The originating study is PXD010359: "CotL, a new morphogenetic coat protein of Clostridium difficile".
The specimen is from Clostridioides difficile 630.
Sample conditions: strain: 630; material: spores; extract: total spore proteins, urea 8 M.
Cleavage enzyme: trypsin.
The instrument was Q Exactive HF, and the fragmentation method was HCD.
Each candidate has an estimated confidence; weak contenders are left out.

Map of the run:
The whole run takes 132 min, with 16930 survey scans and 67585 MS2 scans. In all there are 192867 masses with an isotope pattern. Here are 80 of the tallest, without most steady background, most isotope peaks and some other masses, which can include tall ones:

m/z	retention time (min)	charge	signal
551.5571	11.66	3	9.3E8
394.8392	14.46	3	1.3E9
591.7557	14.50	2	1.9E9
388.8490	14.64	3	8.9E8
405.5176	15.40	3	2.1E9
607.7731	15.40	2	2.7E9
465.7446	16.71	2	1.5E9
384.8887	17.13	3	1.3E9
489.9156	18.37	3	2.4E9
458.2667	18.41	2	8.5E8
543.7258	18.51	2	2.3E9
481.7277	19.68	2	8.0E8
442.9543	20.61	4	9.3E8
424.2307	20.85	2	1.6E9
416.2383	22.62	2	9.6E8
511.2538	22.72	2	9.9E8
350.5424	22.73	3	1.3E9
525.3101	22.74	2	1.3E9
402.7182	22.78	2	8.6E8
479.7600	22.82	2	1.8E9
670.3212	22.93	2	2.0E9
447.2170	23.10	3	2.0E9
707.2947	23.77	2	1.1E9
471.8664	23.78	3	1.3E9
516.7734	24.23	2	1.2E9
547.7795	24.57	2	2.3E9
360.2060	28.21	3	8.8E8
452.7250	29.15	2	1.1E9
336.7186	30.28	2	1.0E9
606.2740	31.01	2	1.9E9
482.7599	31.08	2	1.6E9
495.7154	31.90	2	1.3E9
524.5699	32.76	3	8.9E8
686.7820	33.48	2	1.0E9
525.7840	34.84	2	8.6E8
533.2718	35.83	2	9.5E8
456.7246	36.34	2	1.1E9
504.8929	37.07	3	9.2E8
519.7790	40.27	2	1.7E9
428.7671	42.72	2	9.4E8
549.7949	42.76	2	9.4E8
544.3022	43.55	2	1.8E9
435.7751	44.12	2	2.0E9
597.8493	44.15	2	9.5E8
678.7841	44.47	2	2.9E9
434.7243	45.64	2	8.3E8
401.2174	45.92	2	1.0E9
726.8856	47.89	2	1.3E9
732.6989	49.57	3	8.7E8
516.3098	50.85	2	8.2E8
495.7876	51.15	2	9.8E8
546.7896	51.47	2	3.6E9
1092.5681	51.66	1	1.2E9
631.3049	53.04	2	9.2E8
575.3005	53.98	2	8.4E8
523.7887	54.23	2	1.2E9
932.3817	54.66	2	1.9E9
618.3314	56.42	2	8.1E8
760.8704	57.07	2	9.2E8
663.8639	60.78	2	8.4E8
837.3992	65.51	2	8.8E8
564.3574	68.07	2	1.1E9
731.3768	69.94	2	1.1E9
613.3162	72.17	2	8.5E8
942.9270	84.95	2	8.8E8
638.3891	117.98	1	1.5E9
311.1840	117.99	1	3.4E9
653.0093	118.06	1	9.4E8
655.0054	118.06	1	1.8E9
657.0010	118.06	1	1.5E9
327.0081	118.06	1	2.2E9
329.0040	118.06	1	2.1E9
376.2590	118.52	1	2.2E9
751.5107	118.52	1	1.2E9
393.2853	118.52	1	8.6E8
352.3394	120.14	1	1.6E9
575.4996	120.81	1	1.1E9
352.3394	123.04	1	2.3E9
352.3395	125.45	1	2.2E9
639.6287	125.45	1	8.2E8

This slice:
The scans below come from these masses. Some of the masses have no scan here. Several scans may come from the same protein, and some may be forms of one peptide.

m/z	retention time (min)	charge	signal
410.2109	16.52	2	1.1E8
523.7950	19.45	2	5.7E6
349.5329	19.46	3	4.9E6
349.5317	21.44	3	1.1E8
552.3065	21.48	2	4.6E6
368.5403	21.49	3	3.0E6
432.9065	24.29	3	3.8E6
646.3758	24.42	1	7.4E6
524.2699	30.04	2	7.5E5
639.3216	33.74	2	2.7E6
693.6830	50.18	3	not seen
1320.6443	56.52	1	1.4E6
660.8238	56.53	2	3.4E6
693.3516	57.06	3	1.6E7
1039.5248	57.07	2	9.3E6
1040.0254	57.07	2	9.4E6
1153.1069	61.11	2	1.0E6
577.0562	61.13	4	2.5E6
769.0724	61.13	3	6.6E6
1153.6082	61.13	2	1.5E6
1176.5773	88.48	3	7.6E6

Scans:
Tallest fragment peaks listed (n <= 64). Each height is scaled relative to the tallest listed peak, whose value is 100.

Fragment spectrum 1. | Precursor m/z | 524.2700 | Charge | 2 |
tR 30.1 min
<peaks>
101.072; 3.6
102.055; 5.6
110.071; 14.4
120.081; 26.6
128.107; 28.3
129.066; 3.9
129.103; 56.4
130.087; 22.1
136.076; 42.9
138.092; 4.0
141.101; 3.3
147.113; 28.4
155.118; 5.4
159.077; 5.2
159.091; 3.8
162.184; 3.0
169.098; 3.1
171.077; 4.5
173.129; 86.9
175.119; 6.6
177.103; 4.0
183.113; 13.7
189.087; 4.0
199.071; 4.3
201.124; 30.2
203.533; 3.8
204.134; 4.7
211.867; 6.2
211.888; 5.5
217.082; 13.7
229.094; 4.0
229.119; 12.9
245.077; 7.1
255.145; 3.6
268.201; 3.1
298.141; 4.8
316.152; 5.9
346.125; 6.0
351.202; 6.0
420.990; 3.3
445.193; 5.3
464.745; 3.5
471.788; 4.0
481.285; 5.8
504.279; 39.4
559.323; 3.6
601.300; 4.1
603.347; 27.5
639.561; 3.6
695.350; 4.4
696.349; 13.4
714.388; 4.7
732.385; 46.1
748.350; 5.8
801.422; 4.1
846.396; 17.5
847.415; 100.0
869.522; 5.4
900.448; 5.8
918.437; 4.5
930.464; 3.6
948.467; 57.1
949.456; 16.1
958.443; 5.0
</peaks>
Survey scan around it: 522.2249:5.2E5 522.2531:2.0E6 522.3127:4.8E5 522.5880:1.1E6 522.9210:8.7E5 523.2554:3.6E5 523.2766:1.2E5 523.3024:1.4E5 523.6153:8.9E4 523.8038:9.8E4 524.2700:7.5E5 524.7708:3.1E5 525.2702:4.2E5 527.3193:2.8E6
Leading candidate: VTDEVTREV - 0.99
Source protein: Spore coat protein (sipL, Q181G7)
Explained peaks: y4 (504.279), y5 (603.347), y6 (732.385), y7 (847.415), y8 (948.467), b2 (201.124), b3 (316.152), b4 (445.193), b7 (801.422), b8 (930.464), y2-H2O (229.119), y6-H2O (714.388), b2-H2O (183.113), b3-H2O (298.141), a2 (173.129), TD-CO internal (189.087), TD-H2O internal (199.071), TD internal (217.082), DE internal (245.077), TDE internal (346.125), immonium E (102.055)

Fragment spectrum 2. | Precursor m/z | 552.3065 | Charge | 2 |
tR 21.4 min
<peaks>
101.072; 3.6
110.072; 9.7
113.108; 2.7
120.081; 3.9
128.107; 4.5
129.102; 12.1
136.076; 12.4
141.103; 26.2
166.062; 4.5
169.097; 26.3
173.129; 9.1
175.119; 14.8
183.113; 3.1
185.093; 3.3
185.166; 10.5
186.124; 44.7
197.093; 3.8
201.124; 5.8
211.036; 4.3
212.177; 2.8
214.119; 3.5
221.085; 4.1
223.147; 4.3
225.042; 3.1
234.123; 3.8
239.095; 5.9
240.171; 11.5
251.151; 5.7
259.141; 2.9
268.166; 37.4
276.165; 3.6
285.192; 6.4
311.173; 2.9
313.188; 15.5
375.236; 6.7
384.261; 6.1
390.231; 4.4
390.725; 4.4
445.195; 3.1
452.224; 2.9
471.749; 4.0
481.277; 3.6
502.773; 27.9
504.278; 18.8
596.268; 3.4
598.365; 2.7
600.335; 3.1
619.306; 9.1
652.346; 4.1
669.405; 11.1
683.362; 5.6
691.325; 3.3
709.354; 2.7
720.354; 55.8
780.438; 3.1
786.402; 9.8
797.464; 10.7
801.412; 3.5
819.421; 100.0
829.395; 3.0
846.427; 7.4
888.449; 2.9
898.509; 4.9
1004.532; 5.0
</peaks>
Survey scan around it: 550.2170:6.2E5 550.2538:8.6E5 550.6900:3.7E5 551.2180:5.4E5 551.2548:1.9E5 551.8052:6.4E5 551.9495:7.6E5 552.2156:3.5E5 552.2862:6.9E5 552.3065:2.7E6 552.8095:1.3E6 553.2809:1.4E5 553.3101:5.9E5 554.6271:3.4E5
Leading candidate: VK[Carbamidomethyl]VTDEVTR - 0.90
Source protein: Spore coat protein (sipL, Q181G7)
Explained peaks: y1 (175.119), y2 (276.165), y3 (375.236), y4 (504.278), y5 (619.306), y6 (720.354), y7 (819.421), y8 (1004.532), y8^2 (502.773), b2 (285.192), b3 (384.261), b5 (600.335), y2-NH3 (259.141), y7-H2O (801.412), b2-NH3 (268.166), VT-CO internal (173.129), VT-H2O internal (183.113), VT internal (201.124), VTDE internal (445.195)

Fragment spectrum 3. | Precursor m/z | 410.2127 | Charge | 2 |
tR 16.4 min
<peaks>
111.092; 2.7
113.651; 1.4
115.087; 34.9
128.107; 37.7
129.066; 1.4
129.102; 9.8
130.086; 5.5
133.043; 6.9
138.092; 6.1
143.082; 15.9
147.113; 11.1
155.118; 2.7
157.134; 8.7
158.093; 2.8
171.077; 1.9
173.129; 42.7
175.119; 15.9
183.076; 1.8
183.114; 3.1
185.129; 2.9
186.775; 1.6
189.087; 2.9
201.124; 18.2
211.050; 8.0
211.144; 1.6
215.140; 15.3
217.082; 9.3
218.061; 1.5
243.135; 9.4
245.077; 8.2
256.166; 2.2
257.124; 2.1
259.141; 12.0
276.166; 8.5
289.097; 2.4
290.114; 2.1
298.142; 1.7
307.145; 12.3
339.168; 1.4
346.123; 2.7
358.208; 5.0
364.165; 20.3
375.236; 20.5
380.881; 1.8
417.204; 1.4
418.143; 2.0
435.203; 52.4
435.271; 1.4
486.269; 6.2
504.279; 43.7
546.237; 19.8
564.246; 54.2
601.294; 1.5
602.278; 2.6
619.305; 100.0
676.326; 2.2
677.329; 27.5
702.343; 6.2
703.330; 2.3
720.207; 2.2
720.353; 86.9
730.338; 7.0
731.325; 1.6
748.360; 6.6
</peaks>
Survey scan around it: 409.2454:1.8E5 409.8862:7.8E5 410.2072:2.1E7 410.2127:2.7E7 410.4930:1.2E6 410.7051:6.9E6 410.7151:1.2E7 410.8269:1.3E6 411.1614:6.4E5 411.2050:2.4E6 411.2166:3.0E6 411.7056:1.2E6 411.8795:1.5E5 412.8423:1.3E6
Against scan 1, the neutral mass is about 228.11 Da lighter. Shared peaks include that scan's b2. Shifted by that mass: scan 1's y4 to 276.166 (y2 here), y5 to 375.236 (y3 here), y6 to 504.279 (y4 here), y7 to 619.305 (y5 here), y8 to 720.353 (y6 here).
Leading candidate: VTDEVTR - 0.99
Source protein: Spore coat protein (sipL, Q181G7)
Explained peaks: y1 (175.119), y2 (276.166), y3 (375.236), y4 (504.279), y5 (619.305), y6 (720.353), b2 (201.124), y1-NH3 (158.093), y2-NH3 (259.141), y3-NH3 (358.208), y4-H2O (486.269), y5-H2O (601.294), y5-NH3 (602.278), y6-H2O (702.343), y6-NH3 (703.330), b2-H2O (183.114), b3-H2O (298.142), a2 (173.129), TD-CO internal (189.087), TD internal (217.082), DE internal (245.077), TDE internal (346.123)
Probable second peptide in the scan: AAIEAGC[Carbamidomethyl]K (2+, m/z 410.20): b2 (143.082), y1 (147.113), b3 (256.166), y2 (307.145), y3 (364.165), y4 (435.203), y5 (564.246), y6 (677.329)

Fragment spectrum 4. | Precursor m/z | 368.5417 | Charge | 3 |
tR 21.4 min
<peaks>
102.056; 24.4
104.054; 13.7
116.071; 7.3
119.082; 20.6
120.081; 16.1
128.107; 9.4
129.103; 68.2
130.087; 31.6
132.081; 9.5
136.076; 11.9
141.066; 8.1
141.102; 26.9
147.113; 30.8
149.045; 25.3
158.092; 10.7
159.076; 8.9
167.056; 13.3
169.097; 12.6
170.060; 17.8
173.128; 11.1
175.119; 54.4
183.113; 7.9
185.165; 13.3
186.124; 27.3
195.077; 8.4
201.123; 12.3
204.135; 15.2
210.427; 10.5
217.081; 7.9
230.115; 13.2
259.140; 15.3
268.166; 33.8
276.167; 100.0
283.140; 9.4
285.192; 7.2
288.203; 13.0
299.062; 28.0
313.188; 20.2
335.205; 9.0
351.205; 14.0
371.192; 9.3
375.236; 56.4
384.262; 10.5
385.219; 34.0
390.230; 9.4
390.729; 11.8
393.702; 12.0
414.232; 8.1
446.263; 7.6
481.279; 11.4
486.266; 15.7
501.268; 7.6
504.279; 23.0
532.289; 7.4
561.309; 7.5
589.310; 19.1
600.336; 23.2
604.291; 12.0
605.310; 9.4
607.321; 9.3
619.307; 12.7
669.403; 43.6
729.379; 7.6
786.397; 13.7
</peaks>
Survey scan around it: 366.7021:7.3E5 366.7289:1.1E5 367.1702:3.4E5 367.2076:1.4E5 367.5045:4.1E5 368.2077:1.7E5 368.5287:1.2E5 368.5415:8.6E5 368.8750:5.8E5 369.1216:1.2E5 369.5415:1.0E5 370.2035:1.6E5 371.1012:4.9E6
Leading candidate: [Carbamidomethyl]-VKVTDEVTR - 0.50 / VK[Carbamidomethyl]VTDEVTR - 0.25
Source protein: Spore coat protein (sipL, Q181G7), if the peptide is right
Explained peaks for the leading candidate: y1 (175.119), y2 (276.167), y3 (375.236), y4 (504.279), y5 (619.307), b2 (285.192), b3 (384.262), b5 (600.336), b6 (729.379), y1-NH3 (158.092), y2-NH3 (259.140), y4-H2O (486.266), b2-NH3 (268.166), a1 (129.103), immonium E (102.056)

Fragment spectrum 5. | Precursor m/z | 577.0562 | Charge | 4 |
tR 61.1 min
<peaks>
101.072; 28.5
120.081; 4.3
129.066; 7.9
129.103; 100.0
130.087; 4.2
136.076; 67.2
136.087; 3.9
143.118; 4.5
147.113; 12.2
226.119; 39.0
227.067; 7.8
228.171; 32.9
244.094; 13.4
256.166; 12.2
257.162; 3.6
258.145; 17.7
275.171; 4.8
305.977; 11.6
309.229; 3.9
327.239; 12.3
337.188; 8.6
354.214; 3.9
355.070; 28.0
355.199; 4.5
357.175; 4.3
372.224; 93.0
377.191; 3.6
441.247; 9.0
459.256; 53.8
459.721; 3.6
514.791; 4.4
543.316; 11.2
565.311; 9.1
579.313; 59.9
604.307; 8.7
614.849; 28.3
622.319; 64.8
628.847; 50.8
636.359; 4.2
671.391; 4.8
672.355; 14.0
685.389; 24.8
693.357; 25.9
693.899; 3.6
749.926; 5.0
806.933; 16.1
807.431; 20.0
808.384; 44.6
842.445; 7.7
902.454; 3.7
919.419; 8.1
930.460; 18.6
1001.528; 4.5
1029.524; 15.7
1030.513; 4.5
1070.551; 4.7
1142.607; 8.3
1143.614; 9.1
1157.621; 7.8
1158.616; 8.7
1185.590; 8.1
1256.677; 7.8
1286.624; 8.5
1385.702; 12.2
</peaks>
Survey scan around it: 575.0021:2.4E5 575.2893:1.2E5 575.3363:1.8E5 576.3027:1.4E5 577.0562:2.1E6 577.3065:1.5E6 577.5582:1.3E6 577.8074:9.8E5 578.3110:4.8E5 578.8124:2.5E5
Leading candidate: VKVTDEVTREVLQDAYSPQK - 0.99
Source protein: Spore coat protein (sipL, Q181G7)
Explained peaks: y1 (147.113), y2 (275.171), y3 (372.224), y4 (459.256), y5 (622.319), y6 (693.357), y7 (808.384), b2 (228.171), b3 (327.239), b5 (543.316), b6 (672.355), b9^2 (514.791), b10 (1157.621), b10^2 (579.313), b11 (1256.677), b11^2 (628.847), b12^2 (685.389), b14^2 (806.933), b15^2 (842.445), y1-H2O (129.103), y1-NH3 (130.087), y2-H2O (257.162), y2-NH3 (258.145), y3-H2O (354.214), y3-NH3 (355.199), y4-H2O (441.247), y5-H2O (604.307), y8-NH3 (919.419), y8-H2O^2 (459.721), y16-H2O^2 (930.460), y18-H2O^2 (1030.513), b3-H2O (309.229), PQ internal (226.119), QD internal (244.094), LQD internal (357.175), immonium Q (101.072), immonium Y (136.076), b14^2 isotope (807.431), b10 isotope (1158.616)

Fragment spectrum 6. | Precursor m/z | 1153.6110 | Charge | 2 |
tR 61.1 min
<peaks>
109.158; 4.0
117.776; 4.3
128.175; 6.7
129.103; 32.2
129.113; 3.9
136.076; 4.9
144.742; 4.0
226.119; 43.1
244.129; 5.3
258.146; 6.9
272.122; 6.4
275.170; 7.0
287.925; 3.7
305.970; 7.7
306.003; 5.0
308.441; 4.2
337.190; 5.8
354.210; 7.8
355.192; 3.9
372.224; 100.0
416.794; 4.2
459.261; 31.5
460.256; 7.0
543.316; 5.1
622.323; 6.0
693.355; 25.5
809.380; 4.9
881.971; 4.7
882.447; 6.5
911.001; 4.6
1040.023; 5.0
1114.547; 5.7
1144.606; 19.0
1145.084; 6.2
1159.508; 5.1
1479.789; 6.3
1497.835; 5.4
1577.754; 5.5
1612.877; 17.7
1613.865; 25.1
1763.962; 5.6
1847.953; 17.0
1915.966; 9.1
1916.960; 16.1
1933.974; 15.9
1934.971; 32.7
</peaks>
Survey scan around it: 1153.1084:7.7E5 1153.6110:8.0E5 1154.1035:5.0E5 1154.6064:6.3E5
Relative to scan 5, this peptide measures about 1.01 Da heavier. The peaks in common include scan 5's b5, y2, y3, y4, y5 and y6.
Leading candidate: VKVTDEVTREVLQ[Deamidated]DAYSPQK - 0.55 / VKVTDEVTREVLQDAYSPQK with an M+1 precursor - 0.35
Source protein: Spore coat protein (sipL, Q181G7)
Explained peaks for the leading candidate: y2 (275.170), y3 (372.224), y4 (459.261), y5 (622.323), y6 (693.355), y15^2 (882.447), y18^2 (1040.023), b5 (543.316), b14 (1613.865), b16 (1847.953), b17 (1934.971), y1-H2O (129.103), y2-NH3 (258.146), y3-NH3 (355.192), b17-H2O (1916.960), parent-H2O^2 (1144.606), parent-NH3^2 (1145.084), PQ internal (226.119), immonium R (129.113), immonium Y (136.076)

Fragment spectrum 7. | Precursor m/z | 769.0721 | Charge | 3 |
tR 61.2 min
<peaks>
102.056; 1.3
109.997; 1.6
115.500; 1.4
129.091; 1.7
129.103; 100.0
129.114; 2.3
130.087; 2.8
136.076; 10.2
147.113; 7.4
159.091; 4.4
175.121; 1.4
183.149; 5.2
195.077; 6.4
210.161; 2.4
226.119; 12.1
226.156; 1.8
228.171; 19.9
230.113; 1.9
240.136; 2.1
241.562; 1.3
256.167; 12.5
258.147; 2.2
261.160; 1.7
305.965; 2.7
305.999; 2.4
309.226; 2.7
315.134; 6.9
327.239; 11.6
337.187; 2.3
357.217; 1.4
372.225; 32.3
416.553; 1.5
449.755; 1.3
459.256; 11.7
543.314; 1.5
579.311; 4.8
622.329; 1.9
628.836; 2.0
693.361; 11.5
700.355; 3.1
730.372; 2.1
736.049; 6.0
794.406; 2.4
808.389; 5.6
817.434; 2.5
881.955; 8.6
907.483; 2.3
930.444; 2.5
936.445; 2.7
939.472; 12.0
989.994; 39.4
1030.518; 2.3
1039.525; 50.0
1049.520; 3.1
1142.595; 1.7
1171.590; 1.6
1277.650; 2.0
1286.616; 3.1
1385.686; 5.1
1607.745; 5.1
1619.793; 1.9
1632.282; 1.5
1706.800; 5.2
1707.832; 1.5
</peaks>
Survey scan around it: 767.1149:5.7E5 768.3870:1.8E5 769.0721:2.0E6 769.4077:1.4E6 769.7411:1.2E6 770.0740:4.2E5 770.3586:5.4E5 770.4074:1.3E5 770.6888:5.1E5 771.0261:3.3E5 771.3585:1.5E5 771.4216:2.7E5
The same neutral mass as scan 5, in a different charge state and at about the same time. Recurring here: that scan's b5, b10^2, y1, y3, y4, y5, y6 and y7.
Leading candidate: VKVTDEVTREVLQDAYSPQK - 0.99
Source protein: Spore coat protein (sipL, Q181G7)
Explained peaks: y1 (147.113), y3 (372.225), y4 (459.256), y5 (622.329), y6 (693.361), y7 (808.389), y8 (936.445), y9 (1049.520), y11 (1277.650), y14^2 (817.434), y15^2 (881.955), y16^2 (939.472), y17^2 (989.994), y18^2 (1039.525), y19^3 (736.049), b2 (228.171), b3 (327.239), b5 (543.314), b10^2 (579.311), y1-H2O (129.103), y1-NH3 (130.087), y2-NH3 (258.147), y18-H2O^2 (1030.518), b2-H2O (210.161), b3-H2O (309.226), PQ internal (226.119), immonium E (102.056), immonium R (129.114), immonium Y (136.076)

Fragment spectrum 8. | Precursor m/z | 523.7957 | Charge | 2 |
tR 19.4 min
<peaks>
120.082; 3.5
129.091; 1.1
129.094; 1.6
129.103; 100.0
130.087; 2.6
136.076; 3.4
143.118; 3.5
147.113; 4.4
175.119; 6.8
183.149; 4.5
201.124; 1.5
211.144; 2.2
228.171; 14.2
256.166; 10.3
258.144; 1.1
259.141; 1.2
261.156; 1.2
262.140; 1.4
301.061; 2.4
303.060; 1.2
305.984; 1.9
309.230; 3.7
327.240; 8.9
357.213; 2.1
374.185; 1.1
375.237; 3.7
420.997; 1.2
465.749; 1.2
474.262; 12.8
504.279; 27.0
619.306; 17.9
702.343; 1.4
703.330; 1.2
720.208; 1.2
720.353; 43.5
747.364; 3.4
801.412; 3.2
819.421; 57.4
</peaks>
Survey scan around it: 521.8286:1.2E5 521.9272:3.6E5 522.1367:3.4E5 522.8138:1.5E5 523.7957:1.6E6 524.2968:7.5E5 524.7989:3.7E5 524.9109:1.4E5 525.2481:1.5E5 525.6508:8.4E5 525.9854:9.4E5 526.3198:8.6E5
Against scan 2, the neutral mass is about 57.02 Da lighter. The peaks in common include scan 2's y1, y3, y4, y5, y6 and y7. Shifted by that mass, divided by the ion's charge: that scan's b2 to 228.171, b3 to 327.240, y8^2 to 474.262.
Leading candidate: VKVTDEVTR - 0.99
Source protein: Spore coat protein (sipL, Q181G7)
Explained peaks: y1 (175.119), y3 (375.237), y4 (504.279), y5 (619.306), y6 (720.353), y7 (819.421), y8^2 (474.262), b2 (228.171), b3 (327.240), y2-NH3 (259.141), y6-H2O (702.343), y6-NH3 (703.330), y7-H2O (801.412), y8-NH3^2 (465.749), b2-NH3 (211.144), b3-H2O (309.230), VT internal (201.124)

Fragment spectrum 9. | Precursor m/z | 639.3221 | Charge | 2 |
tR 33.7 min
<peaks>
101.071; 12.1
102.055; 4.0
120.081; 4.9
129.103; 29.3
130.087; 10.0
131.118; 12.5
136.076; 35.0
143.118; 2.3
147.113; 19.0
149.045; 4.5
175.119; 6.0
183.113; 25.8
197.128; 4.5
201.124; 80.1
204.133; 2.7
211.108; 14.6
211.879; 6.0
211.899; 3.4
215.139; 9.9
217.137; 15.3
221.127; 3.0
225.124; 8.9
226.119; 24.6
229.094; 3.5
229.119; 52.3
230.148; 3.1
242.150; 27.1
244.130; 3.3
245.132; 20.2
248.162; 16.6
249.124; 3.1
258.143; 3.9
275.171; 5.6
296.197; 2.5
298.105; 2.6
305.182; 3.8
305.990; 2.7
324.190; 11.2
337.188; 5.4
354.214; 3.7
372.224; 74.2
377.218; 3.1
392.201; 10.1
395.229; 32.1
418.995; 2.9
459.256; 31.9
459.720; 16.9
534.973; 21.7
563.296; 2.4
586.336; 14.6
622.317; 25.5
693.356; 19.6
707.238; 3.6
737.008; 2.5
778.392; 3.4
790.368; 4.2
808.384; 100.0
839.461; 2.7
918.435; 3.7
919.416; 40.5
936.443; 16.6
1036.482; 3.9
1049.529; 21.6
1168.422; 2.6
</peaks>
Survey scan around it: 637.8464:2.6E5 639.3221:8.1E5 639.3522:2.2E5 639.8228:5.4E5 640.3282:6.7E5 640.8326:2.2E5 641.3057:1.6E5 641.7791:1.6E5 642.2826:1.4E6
Against scan 7, this peptide measures about 1027.56 Da lighter. Recurring here: that scan's y1, y3, y4, y5, y6, y7, y8 and y9.
Leading candidate: EVLQDAYSPQK - 0.99
Source protein: Spore coat protein (sipL, Q181G7)
Explained peaks: y1 (147.113), y2 (275.171), y3 (372.224), y4 (459.256), y5 (622.317), y6 (693.356), y7 (808.384), y8 (936.443), y9 (1049.529), b2 (229.119), y1-H2O (129.103), y1-NH3 (130.087), y2-NH3 (258.143), y3-H2O (354.214), y7-H2O (790.368), y8-H2O (918.435), y8-NH3 (919.416), y8-H2O^2 (459.720), b2-H2O (211.108), b3-H2O (324.190), a1 (102.055), a2 (201.124), PQ internal (226.119), LQ internal (242.150), immonium Q (101.071), immonium Y (136.076)

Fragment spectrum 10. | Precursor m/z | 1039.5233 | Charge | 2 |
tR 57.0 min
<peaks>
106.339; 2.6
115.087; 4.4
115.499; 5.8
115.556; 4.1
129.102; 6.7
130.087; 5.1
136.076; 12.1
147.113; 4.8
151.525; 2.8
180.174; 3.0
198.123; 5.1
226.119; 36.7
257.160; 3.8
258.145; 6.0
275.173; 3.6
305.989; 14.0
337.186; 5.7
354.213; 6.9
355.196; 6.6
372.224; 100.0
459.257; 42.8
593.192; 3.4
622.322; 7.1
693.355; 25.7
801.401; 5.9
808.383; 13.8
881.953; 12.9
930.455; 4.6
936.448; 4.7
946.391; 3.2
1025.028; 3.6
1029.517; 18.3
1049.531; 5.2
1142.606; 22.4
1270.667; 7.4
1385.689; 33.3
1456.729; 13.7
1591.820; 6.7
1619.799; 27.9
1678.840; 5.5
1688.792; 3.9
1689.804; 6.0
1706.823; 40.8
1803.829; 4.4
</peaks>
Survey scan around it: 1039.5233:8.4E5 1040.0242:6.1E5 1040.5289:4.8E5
Compared with scan 7, this peptide measures about 227.16 Da lighter. Shared peaks include that scan's y3, y4, y5, y6, y7, y8, y9 and y15^2.
Leading candidate: VTDEVTREVLQDAYSPQK - 0.99
Source protein: Spore coat protein (sipL, Q181G7)
Explained peaks: y1 (147.113), y2 (275.173), y3 (372.224), y4 (459.257), y5 (622.322), y6 (693.355), y7 (808.383), y8 (936.448), y9 (1049.531), y15^2 (881.953), b7 (801.401), b8 (930.455), b9 (1029.517), b10 (1142.606), b11 (1270.667), b12 (1385.689), b13 (1456.729), b14 (1619.799), b15 (1706.823), y1-H2O (129.102), y1-NH3 (130.087), y2-H2O (257.160), y2-NH3 (258.145), y3-H2O (354.213), y3-NH3 (355.196), b15-NH3 (1689.804), a15 (1678.840), PQ-CO internal (198.123), PQ internal (226.119), immonium Y (136.076)

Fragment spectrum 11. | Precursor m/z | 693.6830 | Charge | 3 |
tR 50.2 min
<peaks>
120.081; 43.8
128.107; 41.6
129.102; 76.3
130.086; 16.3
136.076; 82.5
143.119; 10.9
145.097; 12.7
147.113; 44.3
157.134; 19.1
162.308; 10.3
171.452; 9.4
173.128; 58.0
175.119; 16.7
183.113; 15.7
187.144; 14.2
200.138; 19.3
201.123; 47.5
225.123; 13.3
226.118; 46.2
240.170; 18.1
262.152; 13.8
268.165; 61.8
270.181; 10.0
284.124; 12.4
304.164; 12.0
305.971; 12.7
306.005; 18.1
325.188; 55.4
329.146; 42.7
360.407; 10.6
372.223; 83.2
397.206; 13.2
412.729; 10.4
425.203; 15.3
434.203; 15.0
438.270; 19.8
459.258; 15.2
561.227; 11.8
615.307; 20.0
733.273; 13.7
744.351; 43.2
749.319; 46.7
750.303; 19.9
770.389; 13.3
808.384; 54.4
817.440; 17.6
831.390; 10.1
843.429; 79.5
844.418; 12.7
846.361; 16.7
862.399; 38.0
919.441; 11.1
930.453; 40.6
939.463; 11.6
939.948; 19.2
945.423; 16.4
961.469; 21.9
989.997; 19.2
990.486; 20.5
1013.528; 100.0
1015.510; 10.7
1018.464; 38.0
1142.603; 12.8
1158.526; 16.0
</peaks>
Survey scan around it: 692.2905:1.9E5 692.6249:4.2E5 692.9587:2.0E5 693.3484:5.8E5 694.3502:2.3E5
Leading candidate: VTDEVTREVLQDAYSPQK with an M+1 precursor - 0.98
Source protein: Spore coat protein (sipL, Q181G7)
Explained peaks: y1 (147.113), y3 (372.223), y4 (459.258), y7 (808.384), y14^2 (817.440), y16^2 (939.463), y17^2 (989.997), b2 (201.123), b8 (930.453), b10 (1142.603), y1-H2O (129.102), y1-NH3 (130.086), b2-H2O (183.113), a2 (173.128), immonium Y (136.076)

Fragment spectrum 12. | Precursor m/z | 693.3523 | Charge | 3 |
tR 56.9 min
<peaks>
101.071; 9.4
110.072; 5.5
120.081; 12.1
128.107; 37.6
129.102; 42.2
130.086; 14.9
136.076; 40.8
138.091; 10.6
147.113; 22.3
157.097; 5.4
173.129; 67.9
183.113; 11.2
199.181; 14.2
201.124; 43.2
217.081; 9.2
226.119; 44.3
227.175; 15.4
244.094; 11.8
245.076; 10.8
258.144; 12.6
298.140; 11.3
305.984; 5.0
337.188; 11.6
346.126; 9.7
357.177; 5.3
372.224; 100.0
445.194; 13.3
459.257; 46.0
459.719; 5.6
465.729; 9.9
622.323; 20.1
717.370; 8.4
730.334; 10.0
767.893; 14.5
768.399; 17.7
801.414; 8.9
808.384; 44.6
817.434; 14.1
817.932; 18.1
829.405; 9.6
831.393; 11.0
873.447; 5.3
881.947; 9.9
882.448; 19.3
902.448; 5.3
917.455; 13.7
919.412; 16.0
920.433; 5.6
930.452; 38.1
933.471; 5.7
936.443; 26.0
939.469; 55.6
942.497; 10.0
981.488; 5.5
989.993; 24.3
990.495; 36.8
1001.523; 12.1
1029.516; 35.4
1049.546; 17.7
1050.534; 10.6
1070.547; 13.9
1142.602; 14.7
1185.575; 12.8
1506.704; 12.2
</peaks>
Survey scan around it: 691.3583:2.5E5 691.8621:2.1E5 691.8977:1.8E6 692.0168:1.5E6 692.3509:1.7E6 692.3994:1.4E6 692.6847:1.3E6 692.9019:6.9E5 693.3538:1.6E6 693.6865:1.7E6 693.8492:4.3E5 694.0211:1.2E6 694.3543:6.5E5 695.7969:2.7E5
The same neutral mass as scan 10, at another charge and at about the same time. The peaks in common include that scan's y1, y3, y4, y5, y7, y8, y9 and y15^2.
Leading candidate: VTDEVTREVLQDAYSPQK - 0.99
Source protein: Spore coat protein (sipL, Q181G7)
Explained peaks: y1 (147.113), y2^2 (138.091), y3 (372.224), y4 (459.257), y5 (622.323), y7 (808.384), y8 (936.443), y9 (1049.546), y12^2 (717.370), y13^2 (767.893), y14^2 (817.434), y15^2 (881.947), y16^2 (939.469), y17^2 (989.993), b2 (201.124), b4 (445.194), b7 (801.414), b8 (930.452), b8^2 (465.729), b9 (1029.516), b10 (1142.602), b16^2 (902.448), y1-H2O (129.102), y1-NH3 (130.086), y2-NH3 (258.144), y8-NH3 (919.412), y8-H2O^2 (459.719), y15-NH3^2 (873.447), y17-NH3^2 (981.488), b2-H2O (183.113), b3-H2O (298.140), a2 (173.129), a9 (1001.523), TD internal (217.081), PQ internal (226.119), QD internal (244.094), DE internal (245.076), TDE internal (346.126), LQD internal (357.177), immonium Q (101.071), immonium Y (136.076), y13^2 isotope (768.399), y14^2 isotope (817.932), y15^2 isotope (882.448), y17^2 isotope (990.495)

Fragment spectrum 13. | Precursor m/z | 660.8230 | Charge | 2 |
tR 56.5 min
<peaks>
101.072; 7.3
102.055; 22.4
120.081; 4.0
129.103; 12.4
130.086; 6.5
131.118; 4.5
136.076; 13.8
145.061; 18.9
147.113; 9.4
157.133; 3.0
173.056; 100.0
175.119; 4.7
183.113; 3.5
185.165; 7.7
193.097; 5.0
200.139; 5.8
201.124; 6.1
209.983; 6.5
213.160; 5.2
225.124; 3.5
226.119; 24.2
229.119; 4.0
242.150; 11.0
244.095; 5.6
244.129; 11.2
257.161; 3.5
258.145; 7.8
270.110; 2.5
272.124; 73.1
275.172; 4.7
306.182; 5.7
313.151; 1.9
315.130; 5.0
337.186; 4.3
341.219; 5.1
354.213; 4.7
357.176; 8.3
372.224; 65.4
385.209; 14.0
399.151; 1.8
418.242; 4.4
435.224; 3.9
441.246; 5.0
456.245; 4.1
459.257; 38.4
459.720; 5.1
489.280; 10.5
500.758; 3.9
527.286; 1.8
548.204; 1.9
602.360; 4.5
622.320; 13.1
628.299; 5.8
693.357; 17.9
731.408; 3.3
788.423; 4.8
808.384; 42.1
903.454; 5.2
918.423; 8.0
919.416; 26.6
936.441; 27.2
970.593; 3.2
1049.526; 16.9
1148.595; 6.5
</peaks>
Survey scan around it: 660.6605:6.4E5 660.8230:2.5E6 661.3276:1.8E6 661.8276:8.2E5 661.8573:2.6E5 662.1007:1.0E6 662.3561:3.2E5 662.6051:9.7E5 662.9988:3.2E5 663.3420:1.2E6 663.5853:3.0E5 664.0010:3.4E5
Against scan 9, the neutral mass is about 43.00 Da heavier. Recurring here: that scan's y2, y3, y4, y5, y6, y7, y8 and y9. Shifted by that mass: that scan's b2 to 272.124.
Leading candidate: [Carbamyl]-EVLQDAYSPQK - 0.90
Source protein: Spore coat protein (sipL, Q181G7)
Explained peaks: y1 (147.113), y2 (275.172), y3 (372.224), y4 (459.257), y5 (622.320), y6 (693.357), y7 (808.384), y8 (936.441), y9 (1049.526), y10 (1148.595), b1 (173.056), b2 (272.124), b3 (385.209), b5 (628.299), y1-H2O (129.103), y1-NH3 (130.086), y2-H2O (257.161), y2-NH3 (258.145), y3-H2O (354.213), y4-H2O (441.246), y8-NH3 (919.416), y8-H2O^2 (459.720), a1 (145.061), a2 (244.129), VL-CO internal (185.165), VL internal (213.160), PQ internal (226.119), LQ internal (242.150), QD internal (244.095), SPQ internal (313.151), QDA internal (315.130), VLQ internal (341.219), LQD internal (357.176), VLQD internal (456.245), immonium Q (101.072), immonium E (102.055), immonium Y (136.076)

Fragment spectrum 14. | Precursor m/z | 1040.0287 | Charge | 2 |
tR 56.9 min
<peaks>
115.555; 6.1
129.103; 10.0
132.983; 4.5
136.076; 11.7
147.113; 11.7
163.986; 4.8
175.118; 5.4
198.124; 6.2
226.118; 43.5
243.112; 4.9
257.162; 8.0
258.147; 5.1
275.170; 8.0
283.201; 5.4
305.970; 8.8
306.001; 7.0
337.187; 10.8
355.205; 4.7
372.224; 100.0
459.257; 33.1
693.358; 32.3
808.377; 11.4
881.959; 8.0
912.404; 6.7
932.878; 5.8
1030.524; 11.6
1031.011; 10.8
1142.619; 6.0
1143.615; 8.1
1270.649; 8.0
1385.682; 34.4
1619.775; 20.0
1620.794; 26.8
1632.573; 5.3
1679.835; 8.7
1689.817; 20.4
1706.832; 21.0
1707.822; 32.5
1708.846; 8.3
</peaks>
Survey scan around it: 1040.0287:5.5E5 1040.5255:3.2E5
Leading candidate: VTDEVTREVLQDAYSPQK with an M+1 precursor - 0.90
Source protein: Spore coat protein (sipL, Q181G7)
Explained peaks: y1 (147.113), y2 (275.170), y3 (372.224), y4 (459.257), y6 (693.358), y7 (808.377), y15^2 (881.959), b10 (1142.619), b11 (1270.649), b12 (1385.682), b14 (1619.775), b15 (1706.832), y1-H2O (129.103), y2-H2O (257.162), y2-NH3 (258.147), y3-NH3 (355.205), b15-NH3 (1689.817), parent-H2O^2 (1030.524), parent-NH3^2 (1031.011), PQ-CO internal (198.124), PQ internal (226.118), immonium Y (136.076), b10 isotope (1143.615), b15 isotope (1707.822)

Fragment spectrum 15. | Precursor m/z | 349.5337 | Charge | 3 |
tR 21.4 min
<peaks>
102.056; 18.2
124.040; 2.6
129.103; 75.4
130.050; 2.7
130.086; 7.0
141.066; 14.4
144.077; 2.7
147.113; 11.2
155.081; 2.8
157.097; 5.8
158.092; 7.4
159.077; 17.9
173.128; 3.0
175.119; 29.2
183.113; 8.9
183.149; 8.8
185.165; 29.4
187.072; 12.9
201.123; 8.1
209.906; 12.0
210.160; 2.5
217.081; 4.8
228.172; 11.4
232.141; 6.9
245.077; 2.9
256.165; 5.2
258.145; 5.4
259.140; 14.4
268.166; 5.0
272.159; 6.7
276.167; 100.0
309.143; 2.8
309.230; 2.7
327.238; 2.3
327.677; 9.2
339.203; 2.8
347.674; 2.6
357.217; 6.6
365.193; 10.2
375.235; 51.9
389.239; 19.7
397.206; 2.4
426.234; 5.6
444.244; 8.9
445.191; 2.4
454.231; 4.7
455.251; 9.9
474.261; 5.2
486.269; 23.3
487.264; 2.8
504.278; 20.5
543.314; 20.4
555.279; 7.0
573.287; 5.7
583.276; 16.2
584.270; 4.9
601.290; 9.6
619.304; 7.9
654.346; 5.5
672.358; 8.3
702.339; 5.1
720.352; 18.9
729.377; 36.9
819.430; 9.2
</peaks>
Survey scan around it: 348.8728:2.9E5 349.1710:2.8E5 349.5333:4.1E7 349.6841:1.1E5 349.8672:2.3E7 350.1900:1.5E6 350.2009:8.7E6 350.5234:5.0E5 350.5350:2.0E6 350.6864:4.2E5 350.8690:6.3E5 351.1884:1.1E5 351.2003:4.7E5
The same neutral mass as scan 8, at another charge, but 2 min later. The peaks in common include that scan's b3, y1, y3, y4, y5, y6, y7 and y8^2.
Leading candidate: VKVTDEVTR - 0.99
Source protein: Spore coat protein (sipL, Q181G7)
Explained peaks: y1 (175.119), y2 (276.167), y3 (375.235), y4 (504.278), y5 (619.304), y6 (720.352), y7 (819.430), y8^2 (474.261), b2 (228.172), b3 (327.238), b5 (543.314), b5^2 (272.159), b6 (672.358), y1-NH3 (158.092), y2-NH3 (259.140), y4-H2O (486.269), y5-H2O (601.290), y6-H2O (702.339), b2-H2O (210.160), b3-H2O (309.230), b6-H2O (654.346), b6-H2O^2 (327.677), VT-CO internal (173.128), VT-H2O internal (183.113), VT internal (201.123), TD internal (217.081), DE internal (245.077), KVTD internal (444.244), VTDE internal (445.191), immonium E (102.056)

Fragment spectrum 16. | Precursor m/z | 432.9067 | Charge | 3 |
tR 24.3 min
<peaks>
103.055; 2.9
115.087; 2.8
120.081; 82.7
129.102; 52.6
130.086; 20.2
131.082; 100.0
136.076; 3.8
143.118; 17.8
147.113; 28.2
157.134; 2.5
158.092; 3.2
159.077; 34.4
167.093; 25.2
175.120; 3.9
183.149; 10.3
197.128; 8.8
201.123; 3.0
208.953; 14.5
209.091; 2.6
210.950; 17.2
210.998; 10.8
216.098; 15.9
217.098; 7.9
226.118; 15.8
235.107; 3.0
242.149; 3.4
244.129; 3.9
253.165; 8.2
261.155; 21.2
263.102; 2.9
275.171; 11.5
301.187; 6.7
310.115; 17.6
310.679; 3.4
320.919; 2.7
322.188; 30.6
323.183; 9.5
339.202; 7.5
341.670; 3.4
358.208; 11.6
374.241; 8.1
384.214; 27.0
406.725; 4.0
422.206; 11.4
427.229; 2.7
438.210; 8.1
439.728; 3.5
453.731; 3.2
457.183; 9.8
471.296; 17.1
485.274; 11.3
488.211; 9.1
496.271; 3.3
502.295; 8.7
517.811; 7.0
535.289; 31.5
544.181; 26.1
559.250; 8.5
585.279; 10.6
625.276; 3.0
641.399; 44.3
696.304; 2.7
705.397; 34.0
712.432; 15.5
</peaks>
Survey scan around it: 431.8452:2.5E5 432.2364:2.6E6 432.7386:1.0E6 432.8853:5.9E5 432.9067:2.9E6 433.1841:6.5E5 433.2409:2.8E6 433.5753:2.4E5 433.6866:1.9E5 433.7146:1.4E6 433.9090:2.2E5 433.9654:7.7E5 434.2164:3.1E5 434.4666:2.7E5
Leading candidate: FDH[Carbamidomethyl]KPIQLNK - 0.70
Source protein: Spore coat protein (sipL, Q181G7), if the peptide is right
Explained peaks: y1 (147.113), y2 (261.155), y2^2 (131.082), y3 (374.241), y4 (502.295), y6 (712.432), y8^2 (517.811), b2 (263.102), b3 (457.183), b4 (585.279), b5^2 (341.670), y1-H2O (129.102), y1-NH3 (130.086), y2-NH3 (244.129), y4-NH3 (485.274), b7-NH3^2 (453.731), a2 (235.107), parent-NH3^3 (427.229), PIQ internal (339.202), DH[Carbamidomethyl]K internal (438.210), immonium F (120.081)

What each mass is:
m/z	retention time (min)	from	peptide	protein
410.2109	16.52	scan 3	VTDEVTR	sipL
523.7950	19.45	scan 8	VKVTDEVTR	sipL
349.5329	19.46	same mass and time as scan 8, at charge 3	VKVTDEVTR	sipL
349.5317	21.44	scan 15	VKVTDEVTR	sipL
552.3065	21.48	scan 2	VK[Carbamidomethyl]VTDEVTR	sipL
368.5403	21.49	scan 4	[Carbamidomethyl]-VKVTDEVTR (only a guess)	sipL, if the peptide is right
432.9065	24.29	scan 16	FDH[Carbamidomethyl]KPIQLNK (uncertain)	sipL, if the peptide is right
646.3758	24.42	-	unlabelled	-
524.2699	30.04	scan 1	VTDEVTREV	sipL
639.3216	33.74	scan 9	EVLQDAYSPQK	sipL
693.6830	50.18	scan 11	VTDEVTREVLQDAYSPQK with an M+1 precursor	sipL
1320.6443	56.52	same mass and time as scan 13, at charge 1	[Carbamyl]-EVLQDAYSPQK	sipL
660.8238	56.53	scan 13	[Carbamyl]-EVLQDAYSPQK	sipL
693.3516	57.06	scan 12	VTDEVTREVLQDAYSPQK	sipL
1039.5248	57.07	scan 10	VTDEVTREVLQDAYSPQK	sipL
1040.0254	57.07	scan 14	VTDEVTREVLQDAYSPQK with an M+1 precursor	sipL
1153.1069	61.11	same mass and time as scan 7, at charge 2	VKVTDEVTREVLQDAYSPQK	sipL
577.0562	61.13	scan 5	VKVTDEVTREVLQDAYSPQK	sipL
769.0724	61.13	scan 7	VKVTDEVTREVLQDAYSPQK	sipL
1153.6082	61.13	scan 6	VKVTDEVTREVLQ[Deamidated]DAYSPQK (uncertain)	sipL
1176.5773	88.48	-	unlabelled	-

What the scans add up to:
- Scans 1, 2, 3, 5, 6, 7, 8, 9, 10, 11, 12, 13, 14 and 15: 6 peptides of Spore coat protein (sipL, Q181G7). These scans cover residues 284-303 of its 516 residues. Scans 4 and 16 may belong here too.